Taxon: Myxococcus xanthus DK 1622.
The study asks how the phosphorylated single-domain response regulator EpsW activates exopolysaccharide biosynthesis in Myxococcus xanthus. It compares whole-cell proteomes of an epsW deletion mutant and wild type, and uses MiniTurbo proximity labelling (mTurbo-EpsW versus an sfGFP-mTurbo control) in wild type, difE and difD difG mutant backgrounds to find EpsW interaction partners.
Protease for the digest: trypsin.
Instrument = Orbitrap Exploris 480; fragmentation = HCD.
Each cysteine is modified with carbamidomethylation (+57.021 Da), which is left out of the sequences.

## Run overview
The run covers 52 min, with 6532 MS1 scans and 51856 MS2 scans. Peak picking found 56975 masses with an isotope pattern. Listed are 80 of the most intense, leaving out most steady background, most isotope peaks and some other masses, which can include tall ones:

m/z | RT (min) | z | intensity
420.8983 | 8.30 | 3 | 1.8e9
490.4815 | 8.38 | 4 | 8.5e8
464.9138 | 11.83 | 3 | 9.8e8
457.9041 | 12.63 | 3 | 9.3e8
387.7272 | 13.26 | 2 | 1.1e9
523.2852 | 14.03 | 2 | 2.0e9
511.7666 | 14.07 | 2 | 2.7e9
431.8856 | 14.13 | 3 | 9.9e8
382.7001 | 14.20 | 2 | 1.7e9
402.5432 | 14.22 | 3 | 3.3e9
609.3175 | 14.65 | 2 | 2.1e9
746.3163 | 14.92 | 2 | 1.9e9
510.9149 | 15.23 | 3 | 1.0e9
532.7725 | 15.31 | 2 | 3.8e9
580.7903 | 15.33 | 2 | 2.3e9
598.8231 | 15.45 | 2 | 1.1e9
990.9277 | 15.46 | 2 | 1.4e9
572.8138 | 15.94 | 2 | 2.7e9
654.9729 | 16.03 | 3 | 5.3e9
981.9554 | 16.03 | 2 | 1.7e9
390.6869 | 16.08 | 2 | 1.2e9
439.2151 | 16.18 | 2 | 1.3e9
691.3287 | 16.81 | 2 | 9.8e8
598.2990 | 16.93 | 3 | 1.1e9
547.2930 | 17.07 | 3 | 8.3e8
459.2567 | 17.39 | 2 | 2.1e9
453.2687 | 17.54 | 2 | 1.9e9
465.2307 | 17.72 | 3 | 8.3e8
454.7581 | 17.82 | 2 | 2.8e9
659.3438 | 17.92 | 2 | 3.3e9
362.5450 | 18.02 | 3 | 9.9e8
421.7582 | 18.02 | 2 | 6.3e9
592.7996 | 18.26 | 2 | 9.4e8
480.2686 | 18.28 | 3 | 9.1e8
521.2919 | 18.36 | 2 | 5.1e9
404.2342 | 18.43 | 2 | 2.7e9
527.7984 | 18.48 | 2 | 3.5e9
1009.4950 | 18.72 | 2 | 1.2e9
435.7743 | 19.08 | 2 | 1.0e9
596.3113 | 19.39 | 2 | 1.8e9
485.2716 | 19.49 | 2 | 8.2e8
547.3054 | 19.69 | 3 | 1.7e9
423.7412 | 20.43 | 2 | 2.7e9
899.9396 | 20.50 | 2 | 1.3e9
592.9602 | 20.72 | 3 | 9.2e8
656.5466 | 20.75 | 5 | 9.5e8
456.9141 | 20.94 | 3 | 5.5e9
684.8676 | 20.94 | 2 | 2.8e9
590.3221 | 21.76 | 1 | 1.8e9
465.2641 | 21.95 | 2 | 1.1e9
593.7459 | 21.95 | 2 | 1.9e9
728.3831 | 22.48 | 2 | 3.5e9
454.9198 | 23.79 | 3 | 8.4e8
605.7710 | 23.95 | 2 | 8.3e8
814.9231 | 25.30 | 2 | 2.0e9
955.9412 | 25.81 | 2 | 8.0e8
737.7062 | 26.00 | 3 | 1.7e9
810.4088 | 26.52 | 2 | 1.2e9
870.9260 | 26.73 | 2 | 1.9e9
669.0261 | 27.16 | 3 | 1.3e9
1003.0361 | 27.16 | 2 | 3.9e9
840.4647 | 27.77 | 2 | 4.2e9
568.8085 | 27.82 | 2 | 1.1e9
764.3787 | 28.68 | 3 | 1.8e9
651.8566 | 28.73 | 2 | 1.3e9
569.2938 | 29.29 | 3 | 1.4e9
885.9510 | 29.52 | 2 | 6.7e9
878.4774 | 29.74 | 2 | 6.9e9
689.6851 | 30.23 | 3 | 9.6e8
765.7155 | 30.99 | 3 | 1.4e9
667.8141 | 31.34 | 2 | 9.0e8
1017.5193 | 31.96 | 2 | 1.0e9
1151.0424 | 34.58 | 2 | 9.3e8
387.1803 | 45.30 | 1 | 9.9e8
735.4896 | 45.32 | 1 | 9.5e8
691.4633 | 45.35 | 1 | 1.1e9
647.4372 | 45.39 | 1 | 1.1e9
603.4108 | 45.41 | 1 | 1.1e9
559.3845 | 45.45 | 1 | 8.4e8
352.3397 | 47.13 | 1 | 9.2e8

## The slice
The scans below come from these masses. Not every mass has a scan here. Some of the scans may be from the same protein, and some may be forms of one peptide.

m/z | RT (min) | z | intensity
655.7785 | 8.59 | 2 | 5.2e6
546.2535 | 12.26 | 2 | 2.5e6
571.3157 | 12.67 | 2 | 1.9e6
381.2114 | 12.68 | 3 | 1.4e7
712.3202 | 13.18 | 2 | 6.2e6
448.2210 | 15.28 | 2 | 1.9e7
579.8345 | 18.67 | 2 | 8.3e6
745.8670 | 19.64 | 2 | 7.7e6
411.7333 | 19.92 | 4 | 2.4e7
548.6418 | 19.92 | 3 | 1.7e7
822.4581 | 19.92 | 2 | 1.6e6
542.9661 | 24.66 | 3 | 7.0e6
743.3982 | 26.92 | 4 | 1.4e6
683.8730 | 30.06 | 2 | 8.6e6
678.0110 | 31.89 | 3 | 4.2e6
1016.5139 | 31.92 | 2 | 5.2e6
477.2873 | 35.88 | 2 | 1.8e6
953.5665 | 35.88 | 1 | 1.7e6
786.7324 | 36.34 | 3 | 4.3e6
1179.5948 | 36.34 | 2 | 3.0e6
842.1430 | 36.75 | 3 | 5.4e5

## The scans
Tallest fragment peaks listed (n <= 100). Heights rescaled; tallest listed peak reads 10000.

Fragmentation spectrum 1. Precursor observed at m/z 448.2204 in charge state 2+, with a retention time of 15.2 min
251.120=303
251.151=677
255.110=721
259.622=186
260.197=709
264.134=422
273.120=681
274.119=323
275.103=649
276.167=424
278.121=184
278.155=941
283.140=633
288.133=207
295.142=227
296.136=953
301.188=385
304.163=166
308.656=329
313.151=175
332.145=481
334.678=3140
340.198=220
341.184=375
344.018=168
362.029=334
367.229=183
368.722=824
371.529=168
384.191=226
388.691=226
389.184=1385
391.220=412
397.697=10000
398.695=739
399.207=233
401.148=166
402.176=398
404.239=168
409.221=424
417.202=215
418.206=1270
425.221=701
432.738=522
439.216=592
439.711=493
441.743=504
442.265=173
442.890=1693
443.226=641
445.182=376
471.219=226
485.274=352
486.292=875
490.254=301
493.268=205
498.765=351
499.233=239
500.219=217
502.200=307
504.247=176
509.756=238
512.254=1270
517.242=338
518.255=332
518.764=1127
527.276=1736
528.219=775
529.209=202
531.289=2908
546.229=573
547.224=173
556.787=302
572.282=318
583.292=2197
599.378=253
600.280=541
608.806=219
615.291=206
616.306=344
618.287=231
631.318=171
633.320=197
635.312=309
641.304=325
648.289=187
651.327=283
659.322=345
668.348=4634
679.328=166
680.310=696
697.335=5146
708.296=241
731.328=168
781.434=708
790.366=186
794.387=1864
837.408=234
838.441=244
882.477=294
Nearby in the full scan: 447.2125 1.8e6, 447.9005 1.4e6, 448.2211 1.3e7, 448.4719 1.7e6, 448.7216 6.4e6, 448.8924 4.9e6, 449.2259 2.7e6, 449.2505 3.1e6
Interpretation: TPNASFMK, almost certain, 99%
Source protein: DNA topoisomerase domain protein (MXAN_1532, Q1DC39)
Annotated peaks: 278.155 y2, 425.221 y3, 512.254 y4, 583.292 y5, 697.335 y6, 794.387 y7, 397.697 y7 2+, 313.151 b3, 384.191 b4, 471.219 b5, 618.287 b6, 679.328 y6-H2O, 680.310 y6-NH3, 388.691 y7-H2O 2+, 389.184 y7-NH3 2+, 295.142 b3-H2O, 600.280 b6-H2O, 443.226 a5, 439.216 parent-H2O 2+, 439.711 parent-NH3 2+, 255.110 NAS-H2O internal, 273.120 NAS internal, 283.140 PNA internal, 517.242 PNASF internal

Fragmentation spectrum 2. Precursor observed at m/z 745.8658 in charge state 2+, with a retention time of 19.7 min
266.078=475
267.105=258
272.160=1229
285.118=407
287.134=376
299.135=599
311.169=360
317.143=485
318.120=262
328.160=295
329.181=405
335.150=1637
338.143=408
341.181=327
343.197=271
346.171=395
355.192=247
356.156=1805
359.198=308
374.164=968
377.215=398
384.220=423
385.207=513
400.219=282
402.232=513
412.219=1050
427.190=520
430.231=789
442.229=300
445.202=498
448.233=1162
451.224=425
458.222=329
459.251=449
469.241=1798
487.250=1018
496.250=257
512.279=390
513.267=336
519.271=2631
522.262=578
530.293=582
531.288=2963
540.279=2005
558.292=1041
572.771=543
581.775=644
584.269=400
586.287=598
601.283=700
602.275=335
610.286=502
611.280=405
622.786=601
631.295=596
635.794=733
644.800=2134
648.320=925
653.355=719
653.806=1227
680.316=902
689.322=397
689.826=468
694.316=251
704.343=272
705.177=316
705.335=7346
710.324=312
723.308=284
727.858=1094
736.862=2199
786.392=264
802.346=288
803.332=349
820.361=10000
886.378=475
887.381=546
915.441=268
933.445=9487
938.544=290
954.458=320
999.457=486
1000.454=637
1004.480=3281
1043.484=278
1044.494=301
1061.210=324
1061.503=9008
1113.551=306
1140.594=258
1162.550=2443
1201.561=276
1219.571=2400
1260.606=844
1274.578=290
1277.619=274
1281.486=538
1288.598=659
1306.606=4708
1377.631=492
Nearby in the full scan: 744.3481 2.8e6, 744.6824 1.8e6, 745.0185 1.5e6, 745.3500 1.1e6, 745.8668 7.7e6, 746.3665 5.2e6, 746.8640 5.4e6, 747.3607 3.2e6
Interpretation: LASGTGALDGEALCR, almost certain, 99%
Source protein: Response regulator/GGDEF domain protein (MXAN_5340, Q1D1I3)
Annotated peaks: 335.150 y2, 448.233 y3, 519.271 y4, 705.335 y6, 820.361 y7, 933.445 y8, 1004.480 y9, 1061.503 y10, 1162.550 y11, 581.775 y11 2+, 1219.571 y12, 610.286 y12 2+, 1306.606 y13, 653.806 y13 2+, 1377.631 y14, 689.322 y14 2+, 272.160 b3, 329.181 b4, 430.231 b5, 487.250 b6, 558.292 b7, 786.392 b9, 318.120 y2-NH3, 802.346 y7-H2O, 803.332 y7-NH3, 915.441 y8-H2O, 458.222 y8-H2O 2+, 572.771 y11-H2O 2+, 1201.561 y12-H2O, 601.283 y12-H2O 2+, 1288.598 y13-H2O, 644.800 y13-H2O 2+, 680.316 y14-H2O 2+, 311.169 b4-H2O, 412.219 b5-H2O, 469.241 b6-H2O, 540.279 b7-H2O, 653.355 b8-H2O, 954.458 b11-H2O, 402.232 a5, 530.293 a7, 736.862 parent-H2O 2+, 287.134 GTGA internal, 317.143 ASGT internal, 343.197 TGAL internal, 689.826 y14 2+ 13C

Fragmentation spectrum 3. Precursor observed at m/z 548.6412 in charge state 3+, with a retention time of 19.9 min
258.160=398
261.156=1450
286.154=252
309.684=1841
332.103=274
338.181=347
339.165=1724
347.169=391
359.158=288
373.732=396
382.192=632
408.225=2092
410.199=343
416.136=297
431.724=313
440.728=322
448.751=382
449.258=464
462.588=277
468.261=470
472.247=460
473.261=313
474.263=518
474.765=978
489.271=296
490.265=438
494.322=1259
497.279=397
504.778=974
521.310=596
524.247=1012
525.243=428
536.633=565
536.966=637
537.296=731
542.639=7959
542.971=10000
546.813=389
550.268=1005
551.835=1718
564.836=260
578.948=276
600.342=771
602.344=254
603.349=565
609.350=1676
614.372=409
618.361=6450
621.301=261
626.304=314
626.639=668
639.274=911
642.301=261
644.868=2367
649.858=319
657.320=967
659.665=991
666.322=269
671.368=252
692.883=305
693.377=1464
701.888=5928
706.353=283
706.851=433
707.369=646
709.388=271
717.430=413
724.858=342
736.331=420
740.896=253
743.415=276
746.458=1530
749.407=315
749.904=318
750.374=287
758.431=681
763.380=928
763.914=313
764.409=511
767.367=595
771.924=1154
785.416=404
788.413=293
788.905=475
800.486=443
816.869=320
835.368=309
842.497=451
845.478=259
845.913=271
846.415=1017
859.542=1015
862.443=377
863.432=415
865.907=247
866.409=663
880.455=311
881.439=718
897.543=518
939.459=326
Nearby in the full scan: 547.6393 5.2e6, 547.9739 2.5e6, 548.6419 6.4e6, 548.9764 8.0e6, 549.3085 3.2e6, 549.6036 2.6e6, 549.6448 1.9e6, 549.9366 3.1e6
Interpretation: QINADDKLKPIFGGK, almost certain, 99%
Source protein: DNA topoisomerase domain protein (MXAN_1532, Q1DC39)
Annotated peaks: 261.156 y3, 408.225 y4, 521.310 y5, 618.361 y6, 309.684 y6 2+, 746.458 y7, 373.732 y7 2+, 859.542 y8, 494.322 y9 2+, 551.835 y10 2+, 609.350 y11 2+, 644.868 y12 2+, 701.888 y13 2+, 468.261 y13 3+, 758.431 y14 2+, 749.407 b14 2+, 600.342 y11-H2O 2+, 692.883 y13-H2O 2+, 693.377 y13-NH3 2+, 338.181 b3-H2O, 339.165 b3-NH3, 410.199 b4-NH3, 524.247 b5-H2O, 639.274 b6-H2O, 767.367 b7-H2O, 880.455 b8-H2O, 881.439 b8-NH3, 440.728 b8-H2O 2+, 504.778 b9-H2O 2+, 740.896 b14-NH3 2+, 542.639 parent-H2O 3+, 542.971 parent-NH3 3+, 359.158 DDK internal, 749.904 b14 2+ 13C

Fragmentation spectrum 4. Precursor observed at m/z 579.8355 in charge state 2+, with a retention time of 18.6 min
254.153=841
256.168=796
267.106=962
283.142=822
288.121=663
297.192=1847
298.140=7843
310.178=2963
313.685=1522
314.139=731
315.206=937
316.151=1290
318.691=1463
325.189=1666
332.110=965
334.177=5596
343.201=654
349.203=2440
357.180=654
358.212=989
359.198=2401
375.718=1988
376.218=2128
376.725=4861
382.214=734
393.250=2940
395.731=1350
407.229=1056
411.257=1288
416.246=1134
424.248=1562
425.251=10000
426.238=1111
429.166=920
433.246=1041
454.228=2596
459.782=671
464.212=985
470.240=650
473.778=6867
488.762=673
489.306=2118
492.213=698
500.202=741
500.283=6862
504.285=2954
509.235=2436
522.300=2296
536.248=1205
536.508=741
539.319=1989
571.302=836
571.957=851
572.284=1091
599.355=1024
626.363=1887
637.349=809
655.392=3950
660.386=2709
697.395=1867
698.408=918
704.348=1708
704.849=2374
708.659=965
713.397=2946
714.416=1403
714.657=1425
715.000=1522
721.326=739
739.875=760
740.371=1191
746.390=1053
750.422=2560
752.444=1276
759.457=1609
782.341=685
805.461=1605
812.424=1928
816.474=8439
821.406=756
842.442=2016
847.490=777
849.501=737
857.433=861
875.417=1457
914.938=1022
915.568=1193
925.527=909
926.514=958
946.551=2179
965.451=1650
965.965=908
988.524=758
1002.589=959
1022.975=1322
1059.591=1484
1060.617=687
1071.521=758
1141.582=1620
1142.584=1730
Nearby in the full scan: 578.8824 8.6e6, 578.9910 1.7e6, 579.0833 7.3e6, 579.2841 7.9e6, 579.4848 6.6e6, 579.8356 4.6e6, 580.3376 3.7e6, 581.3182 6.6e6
Interpretation: VGSVGVRPPPPP, almost certain, 99%
Source protein: Response regulator/GGDEF domain protein (MXAN_5340, Q1D1I3)
Annotated peaks: 310.178 y3, 407.229 y4, 504.285 y5, 660.386 y6, 759.457 y7, 816.474 y8, 1002.589 y10, 1059.591 y11, 343.201 b4, 655.392 b7, 752.444 b8, 376.725 b8 2+, 849.501 b9, 425.251 b9 2+, 946.551 b10, 473.778 b10 2+, 522.300 b11 2+, 325.189 b4-H2O, 382.214 b5-H2O, 416.246 b9-H2O 2+, 315.206 a4, 256.168 VGV internal

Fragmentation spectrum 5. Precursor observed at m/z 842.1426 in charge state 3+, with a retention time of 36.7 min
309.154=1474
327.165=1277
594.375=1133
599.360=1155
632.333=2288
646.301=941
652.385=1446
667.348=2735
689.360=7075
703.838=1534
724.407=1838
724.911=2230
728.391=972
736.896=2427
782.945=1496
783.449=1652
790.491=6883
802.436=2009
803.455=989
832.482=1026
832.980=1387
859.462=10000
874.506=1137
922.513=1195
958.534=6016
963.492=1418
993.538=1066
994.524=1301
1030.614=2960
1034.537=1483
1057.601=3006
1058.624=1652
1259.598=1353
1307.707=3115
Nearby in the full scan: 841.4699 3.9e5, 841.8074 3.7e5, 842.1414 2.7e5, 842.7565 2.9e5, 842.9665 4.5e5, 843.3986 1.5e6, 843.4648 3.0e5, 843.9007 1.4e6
Interpretation: GRPAVLPVPQTVSYVVGLGSEAVAR selected as M+2, highly likely, 90%
Source protein: Oxidoreductase, short chain dehydrogenase/reductase family (MXAN_3746, Q1D5Z5)
Annotated peaks: 632.333 y6, 689.360 y7, 802.436 y8, 859.462 y9, 958.534 y10, 1057.601 y11, 1307.707 y13, 594.375 b6, 790.491 b8, 782.945 b15 2+, 832.482 b16 2+, 599.360 b12-H2O 2+, 724.407 b14-H2O 2+, 309.154 PQT-H2O internal, 327.165 PQT internal, 724.911 b14-H2O 2+ 13C, 783.449 b15 2+ 13C, 832.980 b16 2+ 13C

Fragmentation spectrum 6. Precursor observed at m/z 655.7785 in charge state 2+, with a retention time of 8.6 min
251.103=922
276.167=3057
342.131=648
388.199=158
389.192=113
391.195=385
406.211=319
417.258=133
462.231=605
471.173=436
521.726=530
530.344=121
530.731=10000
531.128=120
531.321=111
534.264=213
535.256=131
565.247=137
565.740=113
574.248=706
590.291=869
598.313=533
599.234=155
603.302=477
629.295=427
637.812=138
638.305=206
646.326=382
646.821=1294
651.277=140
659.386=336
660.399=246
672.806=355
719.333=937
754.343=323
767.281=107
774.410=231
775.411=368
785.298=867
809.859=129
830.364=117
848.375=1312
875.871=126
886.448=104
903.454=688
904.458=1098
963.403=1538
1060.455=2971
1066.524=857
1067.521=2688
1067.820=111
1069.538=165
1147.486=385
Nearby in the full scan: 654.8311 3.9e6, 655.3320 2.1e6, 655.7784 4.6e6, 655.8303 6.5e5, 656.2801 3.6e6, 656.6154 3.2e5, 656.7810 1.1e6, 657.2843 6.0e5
Interpretation: YSPDEEQADTR, almost certain, 99%
Source protein: Response regulator/GGDEF domain protein (MXAN_5340, Q1D1I3)
Annotated peaks: 276.167 y2, 391.195 y3, 462.231 y4, 590.291 y5, 719.333 y6, 848.375 y7, 963.403 y8, 1060.455 y9, 530.731 y9 2+, 1147.486 y10, 574.248 y10 2+, 251.103 b2, 830.364 y7-H2O, 521.726 y9-H2O 2+, 565.247 y10-H2O 2+, 565.740 y10-NH3 2+, 342.131 PDE internal, 471.173 PDEE internal, 599.234 PDEEQ internal

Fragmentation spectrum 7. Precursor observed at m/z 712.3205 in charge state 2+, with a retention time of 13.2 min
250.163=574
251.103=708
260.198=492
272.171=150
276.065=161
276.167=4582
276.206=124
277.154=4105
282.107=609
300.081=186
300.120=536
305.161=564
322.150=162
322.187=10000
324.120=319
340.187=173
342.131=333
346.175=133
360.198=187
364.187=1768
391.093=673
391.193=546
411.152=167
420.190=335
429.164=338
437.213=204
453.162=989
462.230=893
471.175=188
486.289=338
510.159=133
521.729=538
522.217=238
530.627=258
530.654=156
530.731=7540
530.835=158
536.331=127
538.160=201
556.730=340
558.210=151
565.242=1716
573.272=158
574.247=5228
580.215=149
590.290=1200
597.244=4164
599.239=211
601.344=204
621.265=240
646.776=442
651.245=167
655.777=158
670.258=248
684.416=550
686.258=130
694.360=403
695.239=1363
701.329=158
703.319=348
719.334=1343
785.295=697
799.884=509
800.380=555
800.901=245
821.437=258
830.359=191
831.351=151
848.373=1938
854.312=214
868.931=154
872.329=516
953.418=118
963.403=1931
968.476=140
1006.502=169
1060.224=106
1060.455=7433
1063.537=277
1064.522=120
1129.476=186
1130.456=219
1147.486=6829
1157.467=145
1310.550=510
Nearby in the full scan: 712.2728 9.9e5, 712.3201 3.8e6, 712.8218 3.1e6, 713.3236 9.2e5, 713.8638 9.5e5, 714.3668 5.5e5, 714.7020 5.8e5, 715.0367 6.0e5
Relative to scan 6, the neutral mass is about 113.08 Da heavier. Recurring here: that scan's y5, y6, y7, y8, y9, y9 2+, y10 and y10 2+. Shifted by that mass: scan 6's b2 to 364.187 (b3 here).
Interpretation: LYSPDEEQADTR, almost certain, 99%
Source protein: Response regulator/GGDEF domain protein (MXAN_5340, Q1D1I3)
Annotated peaks: 276.167 y2, 391.193 y3, 462.230 y4, 590.290 y5, 719.334 y6, 848.373 y7, 963.403 y8, 1060.455 y9, 530.731 y9 2+, 1147.486 y10, 574.247 y10 2+, 1310.550 y11, 655.777 y11 2+, 277.154 b2, 364.187 b3, 830.359 y7-H2O, 831.351 y7-NH3, 521.729 y9-H2O 2+, 522.217 y9-NH3 2+, 1129.476 y10-H2O, 565.242 y10-H2O 2+, 646.776 y11-H2O 2+, 346.175 b3-H2O, 1130.456 b10-H2O, 703.319 parent-H2O 2+, 251.103 YS internal, 282.107 SPD-H2O internal, 300.120 SPD internal, 324.120 PDE-H2O internal, 342.131 PDE internal, 429.164 SPDE internal, 471.175 PDEE internal

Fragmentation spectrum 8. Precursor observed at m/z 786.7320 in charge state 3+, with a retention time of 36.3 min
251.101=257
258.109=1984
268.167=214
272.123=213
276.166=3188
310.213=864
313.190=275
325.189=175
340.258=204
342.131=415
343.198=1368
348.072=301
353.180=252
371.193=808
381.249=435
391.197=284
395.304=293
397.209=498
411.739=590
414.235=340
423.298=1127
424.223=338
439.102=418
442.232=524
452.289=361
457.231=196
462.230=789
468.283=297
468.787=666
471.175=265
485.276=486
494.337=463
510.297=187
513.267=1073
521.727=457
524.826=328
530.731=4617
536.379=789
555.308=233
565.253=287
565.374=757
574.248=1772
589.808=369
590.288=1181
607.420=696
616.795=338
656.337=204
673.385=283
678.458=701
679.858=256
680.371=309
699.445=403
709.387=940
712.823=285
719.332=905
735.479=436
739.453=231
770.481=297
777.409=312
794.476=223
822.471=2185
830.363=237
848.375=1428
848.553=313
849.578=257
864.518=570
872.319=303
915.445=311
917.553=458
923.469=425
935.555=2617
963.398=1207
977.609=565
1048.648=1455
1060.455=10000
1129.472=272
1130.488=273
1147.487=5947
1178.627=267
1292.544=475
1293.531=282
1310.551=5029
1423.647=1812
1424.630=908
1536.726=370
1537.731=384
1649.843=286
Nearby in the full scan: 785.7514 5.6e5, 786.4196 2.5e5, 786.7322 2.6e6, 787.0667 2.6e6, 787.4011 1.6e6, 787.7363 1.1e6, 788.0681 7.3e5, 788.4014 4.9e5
Against scan 7, the neutral mass is about 934.55 Da heavier. Shared peaks include scan 7's y6, y7, y8, y9, y9 2+, y10, y10 2+ and y11.
Interpretation: AEGLAAPVLLLYSPDEEQADTR, almost certain, 99%
Source protein: Response regulator/GGDEF domain protein (MXAN_5340, Q1D1I3)
Annotated peaks: 276.166 y2, 391.197 y3, 462.230 y4, 590.288 y5, 719.332 y6, 848.375 y7, 963.398 y8, 1060.455 y9, 530.731 y9 2+, 1147.487 y10, 574.248 y10 2+, 1310.551 y11, 1423.647 y12, 1536.726 y13, 923.469 y16 2+, 258.109 b3, 371.193 b4, 442.232 b5, 513.267 b6, 709.387 b8, 822.471 b9, 935.555 b10, 1048.648 b11, 830.363 y7-H2O, 521.727 y9-H2O 2+, 1129.472 y10-H2O, 1292.544 y11-H2O, 1293.531 y11-NH3, 353.180 b4-H2O, 424.223 b5-H2O, 917.553 b10-H2O, 343.198 a4, 414.235 a5, 485.276 a6, 794.476 a9, 251.101 YS internal, 268.167 APV internal, 310.213 PVL internal, 313.190 GLAA internal, 340.258 LLL internal, 342.131 PDE internal, 381.249 APVL internal, 423.298 PVLL internal, 471.175 PDEE internal, 536.379 PVLLL internal, 699.445 PVLLLY internal, 1537.731 y13 13C

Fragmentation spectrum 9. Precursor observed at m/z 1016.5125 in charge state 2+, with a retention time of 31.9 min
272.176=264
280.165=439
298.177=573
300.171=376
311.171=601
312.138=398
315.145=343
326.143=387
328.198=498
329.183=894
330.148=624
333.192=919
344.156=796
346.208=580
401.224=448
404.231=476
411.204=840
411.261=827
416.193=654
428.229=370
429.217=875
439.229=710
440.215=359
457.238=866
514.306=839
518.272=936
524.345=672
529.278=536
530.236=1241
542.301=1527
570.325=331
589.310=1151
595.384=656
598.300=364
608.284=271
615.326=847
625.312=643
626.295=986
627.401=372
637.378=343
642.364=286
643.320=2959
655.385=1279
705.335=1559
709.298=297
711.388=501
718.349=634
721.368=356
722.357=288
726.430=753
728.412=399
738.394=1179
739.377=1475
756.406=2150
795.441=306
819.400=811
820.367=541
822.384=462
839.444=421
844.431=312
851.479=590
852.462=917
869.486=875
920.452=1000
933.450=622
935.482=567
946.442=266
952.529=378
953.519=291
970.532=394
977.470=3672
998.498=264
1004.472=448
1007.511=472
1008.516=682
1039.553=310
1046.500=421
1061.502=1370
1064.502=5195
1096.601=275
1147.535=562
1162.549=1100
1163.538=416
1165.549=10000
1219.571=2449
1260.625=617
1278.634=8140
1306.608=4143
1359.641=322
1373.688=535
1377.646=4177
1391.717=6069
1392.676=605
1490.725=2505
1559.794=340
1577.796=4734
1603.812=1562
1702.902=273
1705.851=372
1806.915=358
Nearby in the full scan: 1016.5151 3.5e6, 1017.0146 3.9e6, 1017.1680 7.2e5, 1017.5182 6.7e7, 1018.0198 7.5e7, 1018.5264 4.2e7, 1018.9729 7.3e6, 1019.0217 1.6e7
Compared with scan 2, this peptide measures about 541.29 Da heavier. The peaks in common include scan 2's y7, y8, y9, y10, y11, y12, y13 and y14.
Interpretation: MPTVLLASGTGALDGEALCR, almost certain, 99%
Source protein: Response regulator/GGDEF domain protein (MXAN_5340, Q1D1I3)
Annotated peaks: 705.335 y6, 820.367 y7, 933.450 y8, 1004.472 y9, 1061.502 y10, 1162.549 y11, 1219.571 y12, 1306.608 y13, 1377.646 y14, 1490.725 y15, 1603.812 y16, 1702.902 y17, 330.148 b3, 429.217 b4, 542.301 b5, 655.385 b6, 726.430 b7, 1359.641 y14-H2O, 312.138 b3-H2O, 411.204 b4-H2O, 637.378 b6-H2O, 795.441 b8-H2O, 852.462 b9-H2O, 953.519 b10-H2O, 401.224 a4, 514.306 a5, 1007.511 parent-H2O 2+, 280.165 PTV-H2O internal, 298.177 PTV internal, 329.183 LASG internal, 411.261 PTVL internal, 524.345 PTVLL internal, 595.384 PTVLLA internal

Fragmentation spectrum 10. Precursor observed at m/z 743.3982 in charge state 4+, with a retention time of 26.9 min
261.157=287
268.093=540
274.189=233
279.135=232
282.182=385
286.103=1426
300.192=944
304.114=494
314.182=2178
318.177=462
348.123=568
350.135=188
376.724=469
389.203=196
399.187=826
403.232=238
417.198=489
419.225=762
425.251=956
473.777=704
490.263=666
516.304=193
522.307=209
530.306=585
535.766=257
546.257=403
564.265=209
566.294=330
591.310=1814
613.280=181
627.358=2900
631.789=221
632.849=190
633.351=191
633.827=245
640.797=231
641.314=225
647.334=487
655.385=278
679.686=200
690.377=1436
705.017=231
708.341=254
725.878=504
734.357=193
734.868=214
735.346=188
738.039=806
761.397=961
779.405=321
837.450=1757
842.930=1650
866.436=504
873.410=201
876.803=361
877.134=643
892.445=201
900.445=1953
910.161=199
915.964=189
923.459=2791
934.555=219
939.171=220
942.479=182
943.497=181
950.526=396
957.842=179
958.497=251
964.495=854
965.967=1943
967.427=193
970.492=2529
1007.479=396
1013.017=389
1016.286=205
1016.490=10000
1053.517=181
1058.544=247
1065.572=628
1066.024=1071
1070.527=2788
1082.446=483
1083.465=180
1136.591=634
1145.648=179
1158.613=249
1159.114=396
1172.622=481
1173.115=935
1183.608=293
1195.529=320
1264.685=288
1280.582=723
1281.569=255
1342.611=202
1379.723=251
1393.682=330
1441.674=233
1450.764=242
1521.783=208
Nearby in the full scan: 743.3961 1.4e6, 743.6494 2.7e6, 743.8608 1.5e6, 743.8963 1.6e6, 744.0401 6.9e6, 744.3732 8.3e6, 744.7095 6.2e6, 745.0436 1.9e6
Relative to scan 4, the neutral mass is about 1811.91 Da heavier. Shared peaks include that scan's b7, b8 2+, b9 2+, b10 2+ and b11 2+.
Interpretation: VGSVGVRPPPPPFDGASHAGGPPPLPGALGGR, highly likely, 90%
Source protein: Response regulator/GGDEF domain protein (MXAN_5340, Q1D1I3)
Annotated peaks: 530.306 y6, 627.358 y7, 314.182 y7 2+, 934.555 y10, 516.304 y11 2+, 1145.648 y13, 915.964 y20 2+, 964.495 y21 2+, 1013.017 y22 2+, 1158.613 y25 2+, 876.803 y28 3+, 957.842 y31 3+, 655.385 b7, 376.724 b8 2+, 425.251 b9 2+, 473.777 b10 2+, 522.307 b11 2+, 970.492 b21 2+, 647.334 b21 3+, 679.686 b22 3+, 1172.622 b25 2+, 1058.544 b23-H2O 2+, 877.134 y28 3+ 13C, 1159.114 y25 2+ 13C, 1173.115 b25 2+ 13C
Probably co-isolated: VVTMDYAADKADIFVTATGNK [z=3] - 261.157 y2, 300.192 b3, 318.177 y3, 419.225 y4, 490.263 y5, 546.257 b5, 591.310 y6, 690.377 y7, 837.450 y8, 1136.591 y11, 1264.685 y12, 1280.582 b12, 1379.723 y13, 1450.764 y14

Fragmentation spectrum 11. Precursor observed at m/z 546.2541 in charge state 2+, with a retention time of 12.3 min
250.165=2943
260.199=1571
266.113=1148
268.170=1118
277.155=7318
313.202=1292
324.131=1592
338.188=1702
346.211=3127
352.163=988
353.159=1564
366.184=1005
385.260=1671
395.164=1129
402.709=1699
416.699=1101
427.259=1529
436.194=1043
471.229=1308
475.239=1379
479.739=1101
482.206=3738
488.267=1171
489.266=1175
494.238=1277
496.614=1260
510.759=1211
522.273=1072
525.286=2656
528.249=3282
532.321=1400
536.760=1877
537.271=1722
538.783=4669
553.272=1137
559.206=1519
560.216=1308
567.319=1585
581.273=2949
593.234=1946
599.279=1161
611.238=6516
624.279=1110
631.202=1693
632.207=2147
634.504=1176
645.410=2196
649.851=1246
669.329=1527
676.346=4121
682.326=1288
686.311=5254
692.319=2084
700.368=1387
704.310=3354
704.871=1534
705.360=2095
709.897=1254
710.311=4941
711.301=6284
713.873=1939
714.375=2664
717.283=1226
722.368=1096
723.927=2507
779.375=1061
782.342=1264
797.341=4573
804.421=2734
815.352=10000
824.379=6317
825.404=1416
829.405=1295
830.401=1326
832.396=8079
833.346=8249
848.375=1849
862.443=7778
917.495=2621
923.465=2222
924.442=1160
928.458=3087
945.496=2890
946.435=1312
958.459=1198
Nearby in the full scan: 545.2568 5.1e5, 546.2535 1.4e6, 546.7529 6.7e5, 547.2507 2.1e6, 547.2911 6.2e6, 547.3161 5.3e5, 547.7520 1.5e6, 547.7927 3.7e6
Interpretation: YLESAGHEVS, almost certain, 99%
Source protein: Response regulator/GGDEF domain protein (MXAN_5340, Q1D1I3)
Annotated peaks: 528.249 y5, 599.279 y6, 686.311 y7, 815.352 y8, 277.155 b2, 581.273 y6-H2O, 797.341 y8-H2O

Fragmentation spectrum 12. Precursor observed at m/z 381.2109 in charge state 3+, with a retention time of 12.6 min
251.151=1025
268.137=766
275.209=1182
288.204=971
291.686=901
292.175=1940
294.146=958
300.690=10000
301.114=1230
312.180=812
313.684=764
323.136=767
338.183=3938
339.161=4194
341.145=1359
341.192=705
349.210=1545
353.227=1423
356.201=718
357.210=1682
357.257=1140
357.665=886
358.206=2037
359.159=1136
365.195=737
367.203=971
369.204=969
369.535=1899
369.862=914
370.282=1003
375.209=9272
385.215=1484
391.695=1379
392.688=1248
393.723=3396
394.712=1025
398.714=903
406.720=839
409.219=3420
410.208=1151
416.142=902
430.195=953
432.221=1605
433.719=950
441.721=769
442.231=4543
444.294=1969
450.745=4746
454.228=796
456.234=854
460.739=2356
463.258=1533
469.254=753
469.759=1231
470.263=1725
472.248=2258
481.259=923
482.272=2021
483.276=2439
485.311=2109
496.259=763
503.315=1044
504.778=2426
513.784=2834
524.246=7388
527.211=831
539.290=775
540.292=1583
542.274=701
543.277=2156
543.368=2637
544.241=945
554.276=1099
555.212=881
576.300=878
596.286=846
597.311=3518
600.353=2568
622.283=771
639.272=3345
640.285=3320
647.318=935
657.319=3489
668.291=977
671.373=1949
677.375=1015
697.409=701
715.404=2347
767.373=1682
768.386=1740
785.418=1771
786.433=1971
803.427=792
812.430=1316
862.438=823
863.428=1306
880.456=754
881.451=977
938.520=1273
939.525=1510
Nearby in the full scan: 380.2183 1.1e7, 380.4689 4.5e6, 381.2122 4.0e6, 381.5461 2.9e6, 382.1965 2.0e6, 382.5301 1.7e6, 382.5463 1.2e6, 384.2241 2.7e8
Relative to scan 3, the neutral mass is about 502.29 Da lighter. Moved by the same mass, divided by the ion's charge: that scan's y8 to 357.257 (y3 here), y10 2+ to 300.690 (y5 2+ here), y11 2+ to 358.206 (y6 2+ here), y12 2+ to 393.723 (y7 2+ here), y13 2+ to 450.745 (y8 2+ here).
Interpretation: QINADDKLKP, almost certain, 99%
Source protein: DNA topoisomerase domain protein (MXAN_1532, Q1DC39)
Annotated peaks: 357.257 y3, 300.690 y5 2+, 715.404 y6, 358.206 y6 2+, 786.433 y7, 393.723 y7 2+, 450.745 y8 2+, 513.784 b9 2+, 291.686 y5-H2O 2+, 292.175 y5-NH3 2+, 385.215 y7-NH3 2+, 442.231 y8-NH3 2+, 338.183 b3-H2O, 339.161 b3-NH3, 409.219 b4-H2O, 410.208 b4-NH3, 524.246 b5-H2O, 639.272 b6-H2O, 767.373 b7-H2O, 880.456 b8-H2O, 881.451 b8-NH3, 504.778 b9-H2O 2+, 375.209 parent-H2O 3+, 301.114 NAD internal, 359.159 DDK internal, 370.282 KLK internal, 416.142 NADD internal, 430.195 ADDK internal, 485.311 DKLK internal

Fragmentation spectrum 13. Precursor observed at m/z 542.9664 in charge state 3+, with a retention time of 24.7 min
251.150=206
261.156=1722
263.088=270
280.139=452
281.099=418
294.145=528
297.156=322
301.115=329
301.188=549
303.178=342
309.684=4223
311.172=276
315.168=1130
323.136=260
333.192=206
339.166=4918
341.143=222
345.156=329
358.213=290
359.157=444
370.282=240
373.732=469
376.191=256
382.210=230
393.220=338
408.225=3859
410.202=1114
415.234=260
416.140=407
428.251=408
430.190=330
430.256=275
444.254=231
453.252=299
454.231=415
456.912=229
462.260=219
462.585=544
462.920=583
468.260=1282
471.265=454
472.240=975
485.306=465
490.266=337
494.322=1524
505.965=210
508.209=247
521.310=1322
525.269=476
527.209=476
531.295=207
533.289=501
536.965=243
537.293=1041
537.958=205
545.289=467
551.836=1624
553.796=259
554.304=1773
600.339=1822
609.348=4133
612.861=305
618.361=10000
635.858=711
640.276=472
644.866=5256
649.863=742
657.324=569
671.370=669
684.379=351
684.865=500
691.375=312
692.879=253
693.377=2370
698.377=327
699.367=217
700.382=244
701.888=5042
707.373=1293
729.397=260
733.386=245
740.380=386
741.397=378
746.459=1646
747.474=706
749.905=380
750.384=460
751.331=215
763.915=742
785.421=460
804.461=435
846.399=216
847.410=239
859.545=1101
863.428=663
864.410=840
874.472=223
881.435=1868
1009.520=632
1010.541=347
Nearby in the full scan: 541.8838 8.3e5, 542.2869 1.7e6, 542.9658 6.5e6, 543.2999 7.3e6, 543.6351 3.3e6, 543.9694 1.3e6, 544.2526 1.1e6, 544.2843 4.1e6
Relative to scan 3, this peptide measures about 17.02 Da lighter. Recurring here: scan 3's y7 2+, y8, y9 2+, y10 2+, y11 2+, y12 2+, y13 2+ and y13 3+.
Interpretation: (-17.03)-QINADDKLKPIFGGK, almost certain, 99%
Source protein: DNA topoisomerase domain protein (MXAN_1532, Q1DC39)
Annotated peaks: 261.156 y3, 408.225 y4, 521.310 y5, 618.361 y6, 309.684 y6 2+, 746.459 y7, 373.732 y7 2+, 859.545 y8, 494.322 y9 2+, 551.836 y10 2+, 609.348 y11 2+, 644.866 y12 2+, 701.888 y13 2+, 468.260 y13 3+, 339.166 b3, 410.202 b4, 881.435 b8, 553.796 b10 2+, 600.339 y11-H2O 2+, 635.858 y12-H2O 2+, 692.879 y13-H2O 2+, 693.377 y13-NH3 2+, 508.209 b5-NH3, 751.331 b7-NH3, 863.428 b8-H2O, 864.410 b8-NH3, 311.172 a3, 382.210 a4, 536.965 parent-H2O 3+, 537.293 parent-NH3 3+, 301.115 NAD internal, 358.213 PIF internal, 359.157 DDK internal, 370.282 KLK internal, 415.234 PIFG internal, 416.140 NADD internal, 472.240 DDKL internal, 485.306 DKLK internal

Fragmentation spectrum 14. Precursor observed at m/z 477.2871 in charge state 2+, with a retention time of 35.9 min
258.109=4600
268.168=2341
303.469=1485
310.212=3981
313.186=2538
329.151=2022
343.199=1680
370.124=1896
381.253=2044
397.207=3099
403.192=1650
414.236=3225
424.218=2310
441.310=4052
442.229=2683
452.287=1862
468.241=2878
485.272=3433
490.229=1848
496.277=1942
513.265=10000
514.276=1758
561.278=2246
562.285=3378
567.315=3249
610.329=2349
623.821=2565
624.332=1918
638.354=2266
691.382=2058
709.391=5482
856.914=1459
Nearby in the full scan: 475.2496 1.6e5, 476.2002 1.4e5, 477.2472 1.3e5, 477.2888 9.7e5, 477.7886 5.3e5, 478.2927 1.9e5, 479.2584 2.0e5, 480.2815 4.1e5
Against scan 8, the neutral mass is about 1404.61 Da lighter. Shared peaks include that scan's b3, b5, b6 and b8.
Interpretation: AEGLAAPVLL, almost certain, 99%
Source protein: Response regulator/GGDEF domain protein (MXAN_5340, Q1D1I3)
Annotated peaks: 441.310 y4, 258.109 b3, 442.229 b5, 513.265 b6, 610.329 b7, 709.391 b8, 424.218 b5-H2O, 691.382 b8-H2O, 414.236 a5, 485.272 a6, 268.168 APV internal, 310.212 PVL internal, 313.186 GLAA internal, 381.253 APVL internal

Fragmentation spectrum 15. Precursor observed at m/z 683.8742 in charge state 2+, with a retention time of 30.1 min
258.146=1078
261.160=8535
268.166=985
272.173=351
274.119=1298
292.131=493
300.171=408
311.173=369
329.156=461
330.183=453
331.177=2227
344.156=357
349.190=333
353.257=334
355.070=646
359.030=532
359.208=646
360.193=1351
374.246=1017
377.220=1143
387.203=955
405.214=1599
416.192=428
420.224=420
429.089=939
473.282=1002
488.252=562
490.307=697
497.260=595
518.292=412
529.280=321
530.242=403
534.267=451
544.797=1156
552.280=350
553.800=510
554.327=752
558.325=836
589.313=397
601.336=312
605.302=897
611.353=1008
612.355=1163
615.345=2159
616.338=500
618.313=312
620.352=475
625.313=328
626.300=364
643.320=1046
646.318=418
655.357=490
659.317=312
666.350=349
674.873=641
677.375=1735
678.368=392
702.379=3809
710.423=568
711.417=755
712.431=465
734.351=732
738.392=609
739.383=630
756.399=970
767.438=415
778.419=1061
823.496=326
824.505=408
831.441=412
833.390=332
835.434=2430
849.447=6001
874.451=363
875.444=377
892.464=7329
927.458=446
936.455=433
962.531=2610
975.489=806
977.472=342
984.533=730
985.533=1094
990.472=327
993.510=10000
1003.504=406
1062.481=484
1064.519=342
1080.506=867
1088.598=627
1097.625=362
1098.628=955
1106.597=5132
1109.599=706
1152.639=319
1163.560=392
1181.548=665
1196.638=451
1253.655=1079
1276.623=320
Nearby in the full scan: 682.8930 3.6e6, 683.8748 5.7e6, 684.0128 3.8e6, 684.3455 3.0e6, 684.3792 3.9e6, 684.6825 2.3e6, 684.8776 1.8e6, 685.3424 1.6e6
Interpretation: FLLTGGTGFIGQR, almost certain, 99%
Source protein: Oxidoreductase, short chain dehydrogenase/reductase family (MXAN_3746, Q1D5Z5)
Annotated peaks: 473.282 y4, 620.352 y5, 677.375 y6, 778.419 y7, 835.434 y8, 892.464 y9, 993.510 y10, 497.260 y10 2+, 1106.597 y11, 553.800 y11 2+, 261.160 b2, 374.246 b3, 874.451 y9-H2O, 875.444 y9-NH3, 975.489 y10-H2O, 488.252 y10-H2O 2+, 1088.598 y11-H2O, 544.797 y11-H2O 2+, 601.336 y12-H2O 2+, 674.873 parent-H2O 2+
Probably co-isolated: GPILCLVGPPGVGK [z=2] - 268.166 b3, 554.327 y6, 611.353 y7, 710.423 y8

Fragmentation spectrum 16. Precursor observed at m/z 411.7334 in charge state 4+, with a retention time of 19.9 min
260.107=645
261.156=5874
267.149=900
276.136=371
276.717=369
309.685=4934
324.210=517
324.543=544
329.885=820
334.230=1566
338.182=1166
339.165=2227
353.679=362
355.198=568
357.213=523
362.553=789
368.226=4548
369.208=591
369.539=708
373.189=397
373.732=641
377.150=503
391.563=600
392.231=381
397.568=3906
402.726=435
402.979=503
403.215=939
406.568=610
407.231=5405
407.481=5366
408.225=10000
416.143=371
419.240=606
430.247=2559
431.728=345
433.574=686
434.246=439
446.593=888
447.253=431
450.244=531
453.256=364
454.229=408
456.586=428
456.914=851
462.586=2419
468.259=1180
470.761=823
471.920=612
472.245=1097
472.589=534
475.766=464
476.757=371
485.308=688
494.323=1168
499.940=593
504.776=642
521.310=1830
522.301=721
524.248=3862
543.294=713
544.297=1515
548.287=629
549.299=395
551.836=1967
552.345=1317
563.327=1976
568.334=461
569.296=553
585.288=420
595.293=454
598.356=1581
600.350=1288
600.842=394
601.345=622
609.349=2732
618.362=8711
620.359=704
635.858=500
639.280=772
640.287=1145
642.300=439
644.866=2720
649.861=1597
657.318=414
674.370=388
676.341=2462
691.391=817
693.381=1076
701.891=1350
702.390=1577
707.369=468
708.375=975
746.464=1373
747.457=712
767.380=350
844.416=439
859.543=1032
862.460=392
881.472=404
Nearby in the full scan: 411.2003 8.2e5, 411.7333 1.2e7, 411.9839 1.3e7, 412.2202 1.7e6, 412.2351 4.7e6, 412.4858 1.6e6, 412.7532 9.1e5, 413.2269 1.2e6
The same neutral mass as scan 3, at another charge and at about the same time. Shared peaks include scan 3's y7 2+, y8, y9 2+, y10 2+, y11 2+, y12 2+, y13 2+ and y13 3+.
Interpretation: QINADDKLKPIFGGK, almost certain, 99%
Source protein: DNA topoisomerase domain protein (MXAN_1532, Q1DC39)
Annotated peaks: 261.156 y3, 408.225 y4, 521.310 y5, 618.362 y6, 309.685 y6 2+, 746.464 y7, 373.732 y7 2+, 859.543 y8, 494.323 y9 2+, 329.885 y9 3+, 551.836 y10 2+, 368.226 y10 3+, 609.349 y11 2+, 406.568 y11 3+, 644.866 y12 2+, 430.247 y12 3+, 701.891 y13 2+, 468.259 y13 3+, 499.940 b14 3+, 600.350 y11-H2O 2+, 600.842 y11-NH3 2+, 635.858 y12-H2O 2+, 693.381 y13-NH3 2+, 338.182 b3-H2O, 339.165 b3-NH3, 524.248 b5-H2O, 639.280 b6-H2O, 504.776 b9-H2O 2+, 407.231 parent-H2O 4+, 407.481 parent-NH3 4+, 357.213 DKL internal, 416.143 NADD internal, 485.308 DKLK internal, 702.390 y13 2+ 13C
Probably co-isolated: FGAEFPR [z=2] - 276.136 b3, 419.240 y3, 548.287 y4, 676.341 y6

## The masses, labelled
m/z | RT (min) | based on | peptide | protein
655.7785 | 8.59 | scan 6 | YSPDEEQADTR | Response regulator/GGDEF domain protein (Q1D1I3)
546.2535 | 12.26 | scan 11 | YLESAGHEVS | Response regulator/GGDEF domain protein (Q1D1I3)
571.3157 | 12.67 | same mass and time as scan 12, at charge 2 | QINADDKLKP | DNA topoisomerase domain protein (Q1DC39)
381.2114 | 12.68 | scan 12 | QINADDKLKP | DNA topoisomerase domain protein (Q1DC39)
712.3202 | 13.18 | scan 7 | LYSPDEEQADTR | Response regulator/GGDEF domain protein (Q1D1I3)
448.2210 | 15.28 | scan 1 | TPNASFMK | DNA topoisomerase domain protein (Q1DC39)
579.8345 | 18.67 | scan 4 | VGSVGVRPPPPP | Response regulator/GGDEF domain protein (Q1D1I3)
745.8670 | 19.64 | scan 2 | LASGTGALDGEALCR | Response regulator/GGDEF domain protein (Q1D1I3)
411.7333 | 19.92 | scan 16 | QINADDKLKPIFGGK | DNA topoisomerase domain protein (Q1DC39)
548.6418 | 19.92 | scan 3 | QINADDKLKPIFGGK | DNA topoisomerase domain protein (Q1DC39)
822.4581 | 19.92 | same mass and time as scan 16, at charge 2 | QINADDKLKPIFGGK | DNA topoisomerase domain protein (Q1DC39)
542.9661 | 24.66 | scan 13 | (-17.03)-QINADDKLKPIFGGK | DNA topoisomerase domain protein (Q1DC39)
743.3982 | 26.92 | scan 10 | VGSVGVRPPPPPFDGASHAGGPPPLPGALGGR | Response regulator/GGDEF domain protein (Q1D1I3)
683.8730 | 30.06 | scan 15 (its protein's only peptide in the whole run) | FLLTGGTGFIGQR | Oxidoreductase, short chain dehydrogenase/reductase family (Q1D5Z5) (rests on one peptide)
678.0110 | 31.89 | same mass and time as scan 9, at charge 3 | MPTVLLASGTGALDGEALCR | Response regulator/GGDEF domain protein (Q1D1I3)
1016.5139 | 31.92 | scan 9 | MPTVLLASGTGALDGEALCR | Response regulator/GGDEF domain protein (Q1D1I3)
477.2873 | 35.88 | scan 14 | AEGLAAPVLL | Response regulator/GGDEF domain protein (Q1D1I3)
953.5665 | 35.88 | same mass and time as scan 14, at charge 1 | AEGLAAPVLL | Response regulator/GGDEF domain protein (Q1D1I3)
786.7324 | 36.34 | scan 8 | AEGLAAPVLLLYSPDEEQADTR | Response regulator/GGDEF domain protein (Q1D1I3)
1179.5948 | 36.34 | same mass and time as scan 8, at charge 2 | AEGLAAPVLLLYSPDEEQADTR | Response regulator/GGDEF domain protein (Q1D1I3)
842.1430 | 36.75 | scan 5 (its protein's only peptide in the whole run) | GRPAVLPVPQTVSYVVGLGSEAVAR selected as M+2 | Oxidoreductase, short chain dehydrogenase/reductase family (Q1D5Z5) (rests on one peptide)

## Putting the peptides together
- Scans 1, 3, 12, 13 and 16: 3 peptides of DNA topoisomerase domain protein (MXAN_1532, Q1DC39). These scans cover residues 24-31 and 74-88 of its 105 residues.
- Scans 2, 4, 6, 7, 8, 9, 10, 11 and 14: 9 peptides of Response regulator/GGDEF domain protein (MXAN_5340, Q1D1I3). These scans cover residues 20-29, 45-64, 68-89 and 125-156 of its 546 residues.
- Scans 5 and 15: 2 peptides of Oxidoreductase, short chain dehydrogenase/reductase family (MXAN_3746, Q1D5Z5). These scans cover residues 3-15 and 252-276 of its 333 residues.